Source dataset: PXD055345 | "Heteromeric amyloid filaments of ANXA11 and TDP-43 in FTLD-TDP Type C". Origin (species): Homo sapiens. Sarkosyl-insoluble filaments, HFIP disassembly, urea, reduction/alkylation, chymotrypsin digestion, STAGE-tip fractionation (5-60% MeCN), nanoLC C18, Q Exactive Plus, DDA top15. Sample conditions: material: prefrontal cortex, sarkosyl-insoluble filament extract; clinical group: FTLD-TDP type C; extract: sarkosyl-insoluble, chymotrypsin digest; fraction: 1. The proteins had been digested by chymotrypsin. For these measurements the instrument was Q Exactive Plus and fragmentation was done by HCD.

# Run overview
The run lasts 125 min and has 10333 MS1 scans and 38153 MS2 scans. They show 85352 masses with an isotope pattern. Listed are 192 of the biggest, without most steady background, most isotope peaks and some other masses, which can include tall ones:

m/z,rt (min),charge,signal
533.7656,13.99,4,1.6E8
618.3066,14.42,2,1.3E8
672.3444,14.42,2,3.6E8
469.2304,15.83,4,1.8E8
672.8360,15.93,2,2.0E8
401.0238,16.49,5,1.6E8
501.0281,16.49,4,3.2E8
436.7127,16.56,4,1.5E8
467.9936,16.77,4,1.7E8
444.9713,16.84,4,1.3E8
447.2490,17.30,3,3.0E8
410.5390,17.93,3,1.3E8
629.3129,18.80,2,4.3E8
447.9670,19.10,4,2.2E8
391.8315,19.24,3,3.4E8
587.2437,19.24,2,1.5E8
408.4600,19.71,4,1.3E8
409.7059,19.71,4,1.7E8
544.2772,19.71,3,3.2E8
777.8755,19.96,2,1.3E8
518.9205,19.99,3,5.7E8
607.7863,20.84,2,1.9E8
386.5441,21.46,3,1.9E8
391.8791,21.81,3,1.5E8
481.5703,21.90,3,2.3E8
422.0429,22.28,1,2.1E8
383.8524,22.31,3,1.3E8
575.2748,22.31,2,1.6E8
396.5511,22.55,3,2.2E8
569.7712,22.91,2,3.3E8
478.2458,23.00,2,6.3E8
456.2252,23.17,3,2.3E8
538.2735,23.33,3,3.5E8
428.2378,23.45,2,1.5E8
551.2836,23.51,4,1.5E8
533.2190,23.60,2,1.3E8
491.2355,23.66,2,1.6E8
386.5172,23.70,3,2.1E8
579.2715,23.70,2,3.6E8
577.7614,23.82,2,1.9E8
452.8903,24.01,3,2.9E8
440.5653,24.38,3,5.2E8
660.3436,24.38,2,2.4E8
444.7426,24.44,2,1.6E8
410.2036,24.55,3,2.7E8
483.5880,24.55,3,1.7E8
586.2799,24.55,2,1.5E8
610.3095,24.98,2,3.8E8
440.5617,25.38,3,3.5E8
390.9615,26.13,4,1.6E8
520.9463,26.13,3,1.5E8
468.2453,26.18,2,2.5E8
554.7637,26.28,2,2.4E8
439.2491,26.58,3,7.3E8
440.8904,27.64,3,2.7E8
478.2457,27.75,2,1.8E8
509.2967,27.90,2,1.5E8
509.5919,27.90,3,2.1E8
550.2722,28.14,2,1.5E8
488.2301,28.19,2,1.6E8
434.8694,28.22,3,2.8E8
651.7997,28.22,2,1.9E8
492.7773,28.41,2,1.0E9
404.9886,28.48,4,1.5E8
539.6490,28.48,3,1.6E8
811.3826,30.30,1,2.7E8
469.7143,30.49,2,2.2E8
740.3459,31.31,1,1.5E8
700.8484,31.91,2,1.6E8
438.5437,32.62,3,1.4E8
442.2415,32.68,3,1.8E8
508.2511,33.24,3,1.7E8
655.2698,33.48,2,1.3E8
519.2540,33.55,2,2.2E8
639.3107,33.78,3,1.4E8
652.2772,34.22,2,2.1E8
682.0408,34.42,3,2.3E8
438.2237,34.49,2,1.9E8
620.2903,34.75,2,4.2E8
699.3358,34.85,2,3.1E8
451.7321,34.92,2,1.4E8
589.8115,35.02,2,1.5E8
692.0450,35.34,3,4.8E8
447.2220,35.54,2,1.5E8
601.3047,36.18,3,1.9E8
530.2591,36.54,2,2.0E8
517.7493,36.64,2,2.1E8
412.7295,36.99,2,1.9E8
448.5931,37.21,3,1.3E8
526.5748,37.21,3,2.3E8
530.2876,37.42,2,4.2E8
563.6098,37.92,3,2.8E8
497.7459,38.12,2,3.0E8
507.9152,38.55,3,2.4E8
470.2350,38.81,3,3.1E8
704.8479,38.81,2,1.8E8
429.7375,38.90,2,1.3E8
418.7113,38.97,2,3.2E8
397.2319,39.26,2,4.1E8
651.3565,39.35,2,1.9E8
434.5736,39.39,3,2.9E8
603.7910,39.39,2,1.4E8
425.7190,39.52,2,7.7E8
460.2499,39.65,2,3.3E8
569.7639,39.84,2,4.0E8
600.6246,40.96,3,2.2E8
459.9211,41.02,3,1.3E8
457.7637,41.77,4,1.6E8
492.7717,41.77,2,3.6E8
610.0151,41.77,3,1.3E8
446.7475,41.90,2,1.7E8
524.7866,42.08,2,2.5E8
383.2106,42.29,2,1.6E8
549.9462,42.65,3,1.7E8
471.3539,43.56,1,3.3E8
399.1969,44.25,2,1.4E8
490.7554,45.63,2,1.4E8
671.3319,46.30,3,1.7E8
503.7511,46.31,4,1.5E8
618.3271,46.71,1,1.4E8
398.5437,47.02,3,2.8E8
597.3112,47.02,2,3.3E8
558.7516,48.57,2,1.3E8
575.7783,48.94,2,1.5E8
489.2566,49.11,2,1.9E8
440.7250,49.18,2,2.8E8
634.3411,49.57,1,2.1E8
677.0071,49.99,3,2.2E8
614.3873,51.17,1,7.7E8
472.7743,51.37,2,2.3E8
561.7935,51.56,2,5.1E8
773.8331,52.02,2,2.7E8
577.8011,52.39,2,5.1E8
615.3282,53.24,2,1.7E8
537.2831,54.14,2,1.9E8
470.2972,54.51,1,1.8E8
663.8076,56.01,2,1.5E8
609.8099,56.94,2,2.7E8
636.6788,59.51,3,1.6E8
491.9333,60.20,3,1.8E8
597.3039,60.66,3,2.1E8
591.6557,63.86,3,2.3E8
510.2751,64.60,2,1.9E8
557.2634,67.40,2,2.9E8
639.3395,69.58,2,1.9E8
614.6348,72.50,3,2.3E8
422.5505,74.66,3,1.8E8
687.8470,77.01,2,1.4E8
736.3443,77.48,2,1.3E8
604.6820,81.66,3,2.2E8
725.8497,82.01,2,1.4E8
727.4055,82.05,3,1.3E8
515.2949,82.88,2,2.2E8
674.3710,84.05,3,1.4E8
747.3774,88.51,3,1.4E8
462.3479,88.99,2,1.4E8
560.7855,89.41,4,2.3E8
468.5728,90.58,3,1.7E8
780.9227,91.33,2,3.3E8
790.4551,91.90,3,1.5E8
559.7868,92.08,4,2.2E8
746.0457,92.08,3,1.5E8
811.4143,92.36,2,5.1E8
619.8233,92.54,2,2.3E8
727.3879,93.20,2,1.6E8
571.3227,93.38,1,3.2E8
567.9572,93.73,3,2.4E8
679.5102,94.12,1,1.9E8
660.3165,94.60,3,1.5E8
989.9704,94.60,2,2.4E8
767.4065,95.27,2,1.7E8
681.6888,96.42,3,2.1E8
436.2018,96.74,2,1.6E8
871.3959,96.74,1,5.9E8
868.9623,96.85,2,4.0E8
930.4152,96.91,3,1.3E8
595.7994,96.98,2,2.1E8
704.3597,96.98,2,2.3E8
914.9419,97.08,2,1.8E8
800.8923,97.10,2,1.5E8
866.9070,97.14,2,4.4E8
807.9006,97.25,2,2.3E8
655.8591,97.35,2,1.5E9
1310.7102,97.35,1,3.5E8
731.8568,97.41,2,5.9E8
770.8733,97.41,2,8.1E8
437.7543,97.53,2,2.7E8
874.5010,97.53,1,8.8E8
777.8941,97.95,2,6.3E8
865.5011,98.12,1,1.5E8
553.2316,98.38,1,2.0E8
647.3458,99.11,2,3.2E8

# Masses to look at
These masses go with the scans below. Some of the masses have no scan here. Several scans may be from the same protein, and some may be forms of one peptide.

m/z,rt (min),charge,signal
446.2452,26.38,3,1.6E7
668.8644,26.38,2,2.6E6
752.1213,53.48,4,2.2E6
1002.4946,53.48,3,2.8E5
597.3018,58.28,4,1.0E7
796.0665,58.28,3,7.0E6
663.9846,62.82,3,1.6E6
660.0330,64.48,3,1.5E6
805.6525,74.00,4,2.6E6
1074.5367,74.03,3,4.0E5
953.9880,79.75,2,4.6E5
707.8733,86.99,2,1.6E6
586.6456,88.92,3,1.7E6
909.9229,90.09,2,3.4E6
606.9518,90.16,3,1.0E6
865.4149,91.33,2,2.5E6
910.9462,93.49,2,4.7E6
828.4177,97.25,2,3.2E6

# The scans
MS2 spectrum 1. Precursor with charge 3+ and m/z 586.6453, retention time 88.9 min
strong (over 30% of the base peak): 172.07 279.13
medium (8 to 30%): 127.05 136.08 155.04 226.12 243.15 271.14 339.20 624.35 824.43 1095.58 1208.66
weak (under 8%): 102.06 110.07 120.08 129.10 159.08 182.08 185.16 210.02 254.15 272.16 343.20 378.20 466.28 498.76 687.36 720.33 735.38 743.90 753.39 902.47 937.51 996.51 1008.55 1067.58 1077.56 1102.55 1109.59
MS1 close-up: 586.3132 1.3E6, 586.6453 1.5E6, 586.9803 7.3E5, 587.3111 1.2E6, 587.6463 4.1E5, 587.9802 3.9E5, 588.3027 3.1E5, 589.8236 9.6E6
Ranking:
* GNVISALAEGTKTHVPY at M+1 - 0.99
Peak labels: y2 (279.13); b2 (172.07); b3 (271.14); b2-NH3 (155.04); Y immonium (136.08); a3 (243.15); H immonium (110.07); internal ISA (272.16); y13^2+ (687.36); internal ISA-H2O (254.15); internal SALA (343.20); y8 (902.47); y10 (1102.55); y3 (378.20); y14^2+ (743.90); internal KTHV (466.28); E immonium (102.06); internal SA (159.08); y1 (182.08)

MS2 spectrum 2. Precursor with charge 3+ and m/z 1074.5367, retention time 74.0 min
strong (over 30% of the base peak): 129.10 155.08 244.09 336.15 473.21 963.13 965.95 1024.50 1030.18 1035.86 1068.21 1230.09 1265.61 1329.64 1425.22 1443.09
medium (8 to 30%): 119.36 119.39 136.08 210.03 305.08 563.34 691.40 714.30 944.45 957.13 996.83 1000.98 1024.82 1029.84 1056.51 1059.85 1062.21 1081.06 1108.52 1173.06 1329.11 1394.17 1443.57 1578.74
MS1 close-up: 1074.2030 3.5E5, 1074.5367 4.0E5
Ranking:
* DQKSQEVEDKTRANEQLTDELAQKTTTL at M+2 - 0.45
* DQKSQ[+0.9840]EVEDKTRANEQLTDELAQKTTTL at M+1 - 0.20
* DQKSQEVEDKTRAN[+0.9840]EQLTDELAQKTTTL at M+1 - 0.20
* DQKSQEVEDKTRANEQ[+0.9840]LTDELAQKTTTL at M+1 - 0.05
The extra dalton could be deamidation or an isotope peak.
Peak labels, taking the likeliest candidate: precursor-NH3^3+ (1068.21); b2 (244.09); b20^2+ (1173.06); b8 (944.45); b23^2+ (1329.11); y19^2+ (1081.06); b19^2+ (1108.52); y5 (563.34); y6 (691.40)

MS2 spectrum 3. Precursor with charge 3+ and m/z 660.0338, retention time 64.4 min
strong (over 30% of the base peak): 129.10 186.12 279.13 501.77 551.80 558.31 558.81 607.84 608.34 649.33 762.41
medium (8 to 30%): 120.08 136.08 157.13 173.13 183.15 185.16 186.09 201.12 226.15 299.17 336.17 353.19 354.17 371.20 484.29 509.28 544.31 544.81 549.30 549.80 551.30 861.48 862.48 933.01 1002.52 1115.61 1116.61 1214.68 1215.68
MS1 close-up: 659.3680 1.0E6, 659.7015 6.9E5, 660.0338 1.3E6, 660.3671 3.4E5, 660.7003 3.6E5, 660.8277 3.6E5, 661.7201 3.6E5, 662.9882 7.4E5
Ranking:
* IPKFKGDETVVIGQGKPY at M+2 - 0.60
Peak labels: y2 (279.13); y6 (649.33); y7 (762.41); b10^2+ isotope (558.81); b11^2+ isotope (608.34); b10^2+ (558.31); b11^2+ (607.84); y8 isotope (862.48); b11 isotope (1215.68); y8 (861.48); b10 isotope (1116.61); internal GQGK (371.20); F immonium (120.08); b10-H2O^2+ isotope (549.80); internal IGQ (299.17); a2 (183.15); b10-H2O^2+ (549.30); b10 (1115.61); Y immonium (136.08); b11 (1214.68)

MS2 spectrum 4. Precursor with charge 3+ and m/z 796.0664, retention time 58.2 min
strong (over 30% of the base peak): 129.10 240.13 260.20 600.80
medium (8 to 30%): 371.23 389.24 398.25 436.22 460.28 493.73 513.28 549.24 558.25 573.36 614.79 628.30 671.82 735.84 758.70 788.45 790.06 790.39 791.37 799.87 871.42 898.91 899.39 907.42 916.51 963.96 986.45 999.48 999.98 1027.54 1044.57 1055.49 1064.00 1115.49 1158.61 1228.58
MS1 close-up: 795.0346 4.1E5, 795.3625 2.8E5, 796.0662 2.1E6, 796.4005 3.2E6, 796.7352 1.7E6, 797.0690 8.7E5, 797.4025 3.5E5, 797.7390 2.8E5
Ranking:
* RQLDDKDDEINQQSQLAEKL - 0.99
Peak labels: y2 (260.20); y10 (1158.61); precursor-NH3^3+ (790.39); y4 (460.28); y7 (788.45); b10^2+ (614.79); b9^2+ (558.25); b5 (628.30); b4 (513.28); b8^2+ (493.73); b18^2+ (1064.00); b15^2+ (907.42); y8 (916.51); y3 (389.24); b17^2+ isotope (999.98); y5 (573.36); b12^2+ (735.84); b3 (398.25); b8 (986.45); y9 (1044.57); b16^2+ (963.96); b15-NH3^2+ (898.91); b11^2+ (671.82); b13^2+ (799.87); b9 (1115.49); b10 (1228.58); precursor-H2O^3+ (790.06); b9-H2O^2+ (549.24); b7^2+ (436.22); b17^2+ (999.48); b18-NH3^2+ (1055.49); b7 (871.42); y9-NH3 (1027.54); y3-H2O (371.23)

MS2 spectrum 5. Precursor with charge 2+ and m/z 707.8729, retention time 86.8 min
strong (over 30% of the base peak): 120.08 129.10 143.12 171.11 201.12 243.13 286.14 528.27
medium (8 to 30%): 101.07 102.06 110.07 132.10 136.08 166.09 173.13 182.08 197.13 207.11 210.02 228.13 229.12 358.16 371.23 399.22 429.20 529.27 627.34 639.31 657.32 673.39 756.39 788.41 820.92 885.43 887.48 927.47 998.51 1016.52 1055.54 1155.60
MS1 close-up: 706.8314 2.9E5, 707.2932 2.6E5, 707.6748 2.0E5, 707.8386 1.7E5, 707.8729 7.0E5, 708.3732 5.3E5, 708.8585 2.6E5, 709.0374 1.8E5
Ranking:
* VADIEVDGKQVEL - 0.99
Peak labels: b3 (286.14); y2-H2O (243.13); internal DI-CO (201.12); b5 (528.27); b2 (171.11); a2 (143.12); a4 (371.23); internal DI (229.12); y9 (1016.52); y1 (132.10); y7 (788.41); b10 (1055.54); internal ADIE (429.20); y8 (887.48); Q immonium (101.07); b9 (927.47); E immonium (102.06); internal QV (228.13); b4 (399.22); internal DIE (358.16); y9-H2O (998.51); y6 (673.39)

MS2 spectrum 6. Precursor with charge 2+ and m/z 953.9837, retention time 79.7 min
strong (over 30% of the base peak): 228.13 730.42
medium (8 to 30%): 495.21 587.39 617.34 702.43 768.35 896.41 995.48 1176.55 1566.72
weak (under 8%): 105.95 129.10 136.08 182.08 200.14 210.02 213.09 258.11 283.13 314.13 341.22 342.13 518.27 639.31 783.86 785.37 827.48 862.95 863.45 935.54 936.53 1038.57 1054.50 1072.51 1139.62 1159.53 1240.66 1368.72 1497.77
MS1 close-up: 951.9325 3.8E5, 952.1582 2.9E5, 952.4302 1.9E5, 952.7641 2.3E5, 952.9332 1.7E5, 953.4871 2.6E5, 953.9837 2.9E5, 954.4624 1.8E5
Ranking:
* VFDRVLPPNTTQEQVY at M+1 - 0.90
Peak labels: b6 (730.42); internal QV (228.13); y10 (1176.55); a6 (702.43); b5 (617.34); y1 (182.08); b15^2+ isotope (863.45); b7 (827.48); b4 (518.27); b15^2+ (862.95); b9 (1038.57); Y immonium (136.08); b13 (1497.77); b11 (1240.66); b12 (1368.72); internal QE (258.11); internal QV-CO (200.14); y10-NH3 (1159.53); b10 (1139.62); internal PPNTTQ (639.31)

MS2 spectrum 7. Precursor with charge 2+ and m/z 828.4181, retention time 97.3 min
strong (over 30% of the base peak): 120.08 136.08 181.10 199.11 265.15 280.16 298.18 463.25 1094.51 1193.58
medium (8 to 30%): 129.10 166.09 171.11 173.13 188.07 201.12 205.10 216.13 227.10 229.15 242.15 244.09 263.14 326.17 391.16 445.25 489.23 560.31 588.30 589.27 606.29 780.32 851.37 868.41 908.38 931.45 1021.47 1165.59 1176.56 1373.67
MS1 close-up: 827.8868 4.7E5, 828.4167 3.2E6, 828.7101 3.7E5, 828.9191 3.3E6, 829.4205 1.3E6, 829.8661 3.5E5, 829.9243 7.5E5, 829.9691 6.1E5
Ranking:
* SKDQFPEVYVPTVF - 0.99
Peak labels: y4 (463.25); internal VPT-H2O (280.16); b10 (1193.58); b2-NH3 (199.11); y2 (265.15); Y immonium (136.08); internal VPT (298.18); b9 (1094.51); F immonium (120.08); y1 (166.09); internal PEV (326.17); b8 (931.45); internal PEVYV (588.30); b5 (606.29); internal PE (227.10); internal TV (201.12); internal PEVY (489.23); internal DQ (244.09); internal VY (263.14); a10 (1165.59); internal DQF (391.16); y4-H2O (445.25); b10-NH3 (1176.56); b12-H2O (1373.67); internal TV-CO (173.13); b2 (216.13)

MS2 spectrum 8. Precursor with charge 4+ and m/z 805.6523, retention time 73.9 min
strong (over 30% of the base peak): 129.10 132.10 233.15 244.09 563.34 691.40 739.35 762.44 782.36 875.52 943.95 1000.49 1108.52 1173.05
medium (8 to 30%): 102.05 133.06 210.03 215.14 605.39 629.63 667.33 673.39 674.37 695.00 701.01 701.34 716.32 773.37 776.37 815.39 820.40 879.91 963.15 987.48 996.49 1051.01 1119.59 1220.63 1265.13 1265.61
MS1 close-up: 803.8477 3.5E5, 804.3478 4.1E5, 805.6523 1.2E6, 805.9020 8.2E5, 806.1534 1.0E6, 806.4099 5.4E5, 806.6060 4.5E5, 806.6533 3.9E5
Ranking:
* DQKSQEVEDKTRANEQLTDELAQKTTTL - 0.99
Peak labels: y7 (762.44); y2 (233.15); b20^2+ (1173.05); b20^3+ (782.36); y1 (132.10); y5 (563.34); b19^3+ (739.35); b17^2+ (1000.49); y6 (691.40); b16^2+ (943.95); b2 (244.09); y8 (875.52); b19^2+ (1108.52); b18^3+ isotope (701.34); b16^3+ (629.63); y2-H2O (215.14); b17^3+ (667.33); y6-NH3 (674.37); y10 (1119.59); b18^2+ (1051.01); b7 (815.39); b18^3+ (701.01); b6 (716.32); y11 (1220.63); b26^3+ (996.49); y6-H2O (673.39); E immonium (102.05); b15^2+ (879.91)

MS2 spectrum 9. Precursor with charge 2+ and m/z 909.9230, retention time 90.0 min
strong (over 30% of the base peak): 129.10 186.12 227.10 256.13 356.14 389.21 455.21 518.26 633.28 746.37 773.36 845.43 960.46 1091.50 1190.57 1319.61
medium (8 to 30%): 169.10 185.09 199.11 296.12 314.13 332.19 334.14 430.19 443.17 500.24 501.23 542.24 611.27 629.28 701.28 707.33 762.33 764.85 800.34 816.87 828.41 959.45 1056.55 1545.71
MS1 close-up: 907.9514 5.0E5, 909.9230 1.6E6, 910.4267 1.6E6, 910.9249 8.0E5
Ranking:
* VSSPEEVMDVIDEGKAN - 0.99
Peak labels: y10 (1091.50); y6 (633.28); internal PEE (356.14); y14^2+ (773.36); y7 (746.37); y4 (389.21); y9 (960.46); internal PEEV (455.21); internal PE (227.10); y11 (1190.57); y5 (518.26); b3-H2O (256.13); internal GK (186.12); y8 (845.43); y12 (1319.61); internal SPEE (443.17); internal PEEVMD (701.28); b2-H2O (169.10); internal SPE-H2O (296.12); b6-H2O (611.27); b6 (629.28); y14 (1545.71); y14-NH3^2+ (764.85); y5-NH3 (501.23); internal PE-CO (199.11); y3 (332.19); internal DEGK (430.19); internal SP (185.09); internal SPE (314.13); y8-NH3 (828.41); y15^2+ (816.87)

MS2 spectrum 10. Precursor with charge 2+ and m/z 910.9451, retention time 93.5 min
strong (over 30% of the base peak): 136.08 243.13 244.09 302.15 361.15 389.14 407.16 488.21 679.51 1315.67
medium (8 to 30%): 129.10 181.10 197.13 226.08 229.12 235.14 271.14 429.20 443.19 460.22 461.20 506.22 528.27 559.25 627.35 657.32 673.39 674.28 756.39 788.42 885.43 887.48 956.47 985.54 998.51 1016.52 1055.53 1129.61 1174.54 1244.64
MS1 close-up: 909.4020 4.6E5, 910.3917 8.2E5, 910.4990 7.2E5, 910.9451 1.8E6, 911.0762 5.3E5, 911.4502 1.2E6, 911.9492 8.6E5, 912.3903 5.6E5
Compared with scan 5, the neutral mass is about 406.14 Da heavier. Recurring here: scan 5's y6, y7, y8 and y9.
Ranking:
* ENYVADIEVDGKQVEL - 0.99
Peak labels: b3 (407.16); b2 (244.09); b3-H2O (389.14); y2-H2O (243.13); Y immonium (136.08); y12 (1315.67); b4-H2O (488.21); b2-H2O (226.08); y9 (1016.52); y6 (673.39); y7 (788.42); b4 (506.22); y11 (1244.64); y8 (887.48); internal DI (229.12); y10 (1129.61); b5-H2O (559.25); internal ADIE (429.20); b6-H2O (674.28); y9-H2O (998.51)

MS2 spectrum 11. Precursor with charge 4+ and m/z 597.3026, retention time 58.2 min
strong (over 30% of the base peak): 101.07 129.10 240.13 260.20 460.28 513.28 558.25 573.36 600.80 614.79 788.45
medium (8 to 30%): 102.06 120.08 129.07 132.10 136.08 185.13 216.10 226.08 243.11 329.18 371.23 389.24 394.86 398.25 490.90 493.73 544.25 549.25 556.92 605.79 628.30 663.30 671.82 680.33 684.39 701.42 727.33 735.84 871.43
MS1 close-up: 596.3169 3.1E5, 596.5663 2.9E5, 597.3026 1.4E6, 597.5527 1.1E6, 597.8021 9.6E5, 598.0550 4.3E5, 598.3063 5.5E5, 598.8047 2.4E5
The same neutral mass as scan 4, at another charge and at about the same time. The peaks in common include that scan's b10^2+, b11^2+, b12^2+, y2, y3, y4, y5 and y7.
Ranking:
* RQLDDKDDEINQQSQLAEKL - 0.99
Peak labels: b9^2+ (558.25); b10^2+ (614.79); y2 (260.20); y7 (788.45); y4 (460.28); Q immonium (101.07); y5 (573.36); b4 (513.28); b11^2+ (671.82); b5 (628.30); b8^2+ (493.73); b9-H2O^2+ (549.25); b10-H2O^2+ (605.79); internal QS (216.10); b11-NH3^2+ (663.30); b12^2+ (735.84); b3 (398.25); y6-NH3 (684.39); y3 (389.24); internal SQL (329.18); y6 (701.42); internal NQ (243.11); y1 (132.10); b12^3+ (490.90); E immonium (102.06); b12-NH3^2+ (727.33); b7 (871.43); y3-H2O (371.23); internal LA (185.13)

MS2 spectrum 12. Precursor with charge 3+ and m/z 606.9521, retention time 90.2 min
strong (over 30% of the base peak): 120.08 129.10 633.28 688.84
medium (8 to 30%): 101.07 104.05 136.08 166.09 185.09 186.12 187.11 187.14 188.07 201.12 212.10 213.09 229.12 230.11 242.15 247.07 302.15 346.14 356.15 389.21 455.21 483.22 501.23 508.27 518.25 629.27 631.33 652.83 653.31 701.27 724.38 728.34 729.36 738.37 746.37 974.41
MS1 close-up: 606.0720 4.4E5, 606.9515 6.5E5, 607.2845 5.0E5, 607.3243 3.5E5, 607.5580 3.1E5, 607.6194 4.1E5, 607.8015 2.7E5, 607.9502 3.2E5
Same neutral mass as scan 9, at another charge and at about the same time. Recurring here: scan 9's b6, y4, y5, y6 and y7.
Ranking:
* VSSPEEVMDVIDEGKAN - 0.99
Peak labels: y6 (633.28); y7 (746.37); y4 (389.21); y5 (518.25); b9 (974.41); y5-NH3 (501.23); internal PEEV (455.21); M immonium (104.05); internal PEEVMD (701.27); internal PEE (356.15); b2 (187.11); b7 (728.34); b6 (629.27); internal VMD (346.14)

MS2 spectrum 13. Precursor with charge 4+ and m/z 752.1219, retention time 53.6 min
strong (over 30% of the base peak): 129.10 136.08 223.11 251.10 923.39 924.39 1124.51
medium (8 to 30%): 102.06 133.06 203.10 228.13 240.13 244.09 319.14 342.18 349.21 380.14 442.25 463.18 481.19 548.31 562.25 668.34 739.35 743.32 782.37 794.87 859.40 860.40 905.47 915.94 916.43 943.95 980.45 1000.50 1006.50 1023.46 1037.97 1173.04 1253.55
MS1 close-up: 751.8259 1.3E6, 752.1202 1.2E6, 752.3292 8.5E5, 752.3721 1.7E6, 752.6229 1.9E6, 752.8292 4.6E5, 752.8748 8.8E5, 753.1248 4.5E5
Relative to scan 8, this peptide measures about 214.12 Da lighter. The peaks in common include that scan's b2, b16^2+, b17^2+, b19^3+, b20^2+ and b20^3+. Moved by the same mass: scan 8's y5 to 349.21 (y3 here), y7 to 548.31 (y5 here), y10 to 905.47 (y8 here), y11 to 1006.50 (y9 here).
Ranking:
* DQKSQEVEDKTRANEQLTDELAQKTT - 0.90
Peak labels: b16^2+ (943.95); y9 (1006.50); b2 (244.09); y5 (548.31); b19^3+ (739.35); b20^3+ (782.37); y3 (349.21); b20^2+ (1173.04); y1-H2O (102.06); y8 (905.47); y2-H2O (203.10); b17^2+ (1000.50)

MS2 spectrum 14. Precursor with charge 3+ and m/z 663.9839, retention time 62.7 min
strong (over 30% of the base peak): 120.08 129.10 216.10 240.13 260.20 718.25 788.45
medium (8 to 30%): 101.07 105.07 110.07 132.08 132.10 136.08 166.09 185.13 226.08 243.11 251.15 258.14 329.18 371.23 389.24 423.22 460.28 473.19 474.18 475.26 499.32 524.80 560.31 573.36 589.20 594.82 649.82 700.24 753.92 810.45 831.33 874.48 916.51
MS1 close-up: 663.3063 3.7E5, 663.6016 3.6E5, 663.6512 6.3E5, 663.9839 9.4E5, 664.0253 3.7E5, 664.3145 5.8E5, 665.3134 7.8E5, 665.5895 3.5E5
Ranking:
* DDKDDEINQQSQLAEKL at M+1 - 0.98
Peak labels: b6 (718.25); y2 (260.20); y7 (788.45); b7 (831.33); y4 (460.28); Q immonium (101.07); y3-H2O (371.23); y5 (573.36); y8 (916.51); b5 (589.20); internal SQL (329.18); y3 (389.24); y1 (132.10); b4 (474.18); b6-H2O (700.24); b8^2+ (473.19)

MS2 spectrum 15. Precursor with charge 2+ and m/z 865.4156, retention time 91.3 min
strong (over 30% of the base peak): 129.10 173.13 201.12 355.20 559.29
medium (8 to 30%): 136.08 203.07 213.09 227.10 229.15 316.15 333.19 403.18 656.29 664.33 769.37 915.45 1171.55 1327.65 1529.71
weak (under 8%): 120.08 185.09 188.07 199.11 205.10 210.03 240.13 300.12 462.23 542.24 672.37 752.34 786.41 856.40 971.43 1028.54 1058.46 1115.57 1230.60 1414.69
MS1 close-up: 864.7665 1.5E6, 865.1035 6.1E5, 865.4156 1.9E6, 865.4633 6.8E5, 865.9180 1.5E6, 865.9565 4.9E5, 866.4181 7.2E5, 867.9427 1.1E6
Ranking:
* SIDSPDSLENIPEKW - 0.99
Peak labels: y4 (559.29); a2 (173.13); internal PEK (355.20); b2 (201.12); y2 (333.19); y11 (1327.65); b3 (316.15); internal PE (227.10); internal DS (203.07); internal PD (213.09); y11^2+ (664.33); y13 (1529.71); b11 (1171.55); y7 (915.45); internal PDSLEN (656.29); b4 (403.18); precursor-H2O^2+ (856.40); internal DSP (300.12); internal PDSLE (542.24); y12 (1414.69); y5 (672.37); y6 (786.41); y9 (1115.57); y10 (1230.60); y1 (205.10); b10 (1058.46); y3 (462.23); internal SP (185.09); internal PE-CO (199.11); y8 (1028.54)

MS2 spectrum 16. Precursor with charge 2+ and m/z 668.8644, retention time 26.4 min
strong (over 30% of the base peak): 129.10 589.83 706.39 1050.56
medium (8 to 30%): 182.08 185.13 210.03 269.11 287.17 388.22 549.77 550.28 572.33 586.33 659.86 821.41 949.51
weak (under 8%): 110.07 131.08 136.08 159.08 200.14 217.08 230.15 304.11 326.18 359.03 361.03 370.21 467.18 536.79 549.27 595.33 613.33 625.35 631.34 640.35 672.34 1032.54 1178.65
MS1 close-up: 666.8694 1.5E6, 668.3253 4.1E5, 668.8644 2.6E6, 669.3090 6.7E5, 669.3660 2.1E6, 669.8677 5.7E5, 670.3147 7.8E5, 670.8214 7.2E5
Ranking:
* SAKTKDGVREVF - 0.99
Peak labels: y9 (1050.56); y6 (706.39); y10^2+ (589.83); y7 (821.41); y8 (949.51); b11^2+ (586.33); b4 (388.22); precursor-H2O^2+ (659.86); b3 (287.17); y11^2+ (625.35); internal AK (200.14); b6 (631.34); a2 (131.08); b10^2+ (536.79); y9-H2O (1032.54); internal KT (230.15); b4-H2O (370.21); b2 (159.08); b6-H2O (613.33); y10 (1178.65)

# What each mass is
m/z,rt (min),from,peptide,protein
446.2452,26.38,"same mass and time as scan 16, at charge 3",SAKTKDGVREVF,RHOA
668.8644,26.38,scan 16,SAKTKDGVREVF,RHOA
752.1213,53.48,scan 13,DQKSQEVEDKTRANEQLTDELAQKTT,KIF5C
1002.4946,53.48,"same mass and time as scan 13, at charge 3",DQKSQEVEDKTRANEQLTDELAQKTT,KIF5C
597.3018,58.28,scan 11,RQLDDKDDEINQQSQLAEKL,KIF5C
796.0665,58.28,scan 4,RQLDDKDDEINQQSQLAEKL,KIF5C
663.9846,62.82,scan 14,DDKDDEINQQSQLAEKL at M+1,KIF5C
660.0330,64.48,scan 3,IPKFKGDETVVIGQGKPY at M+2 (uncertain),"KIF5C, if the peptide is right"
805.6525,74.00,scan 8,DQKSQEVEDKTRANEQLTDELAQKTTTL,KIF5C
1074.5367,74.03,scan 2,DQKSQEVEDKTRANEQLTDELAQKTTTL at M+2 (uncertain),KIF5C
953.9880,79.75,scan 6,VFDRVLPPNTTQEQVY at M+1,KIF5C
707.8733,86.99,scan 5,VADIEVDGKQVEL,RHOA (or a close relative)
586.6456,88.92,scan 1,GNVISALAEGTKTHVPY at M+1,KIF5C
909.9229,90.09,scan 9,VSSPEEVMDVIDEGKAN,KIF5C
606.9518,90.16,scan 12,VSSPEEVMDVIDEGKAN,KIF5C
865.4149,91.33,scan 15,SIDSPDSLENIPEKW,RHOA (or a close relative)
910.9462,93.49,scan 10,ENYVADIEVDGKQVEL,RHOA (or a close relative)
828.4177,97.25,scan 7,SKDQFPEVYVPTVF,RHOA (or a close relative)

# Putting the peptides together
- Scans 1, 2, 4, 6, 8, 9, 11, 12, 13 and 14: 7 peptides of Kinesin heavy chain isoform 5C (KIF5C, O60282). These scans cover residues 48-63, 174-190, 263-279, 426-445 and 499-526 of its 957 residues. Scan 3 may belong here too.
- Scans 5, 7, 10, 15 and 16: 5 peptides of Transforming protein RhoA (RHOA, P61586). These scans cover residues 26-55, 85-99 and 160-171 of its 193 residues. 4 of the peptides could also come from a close relative.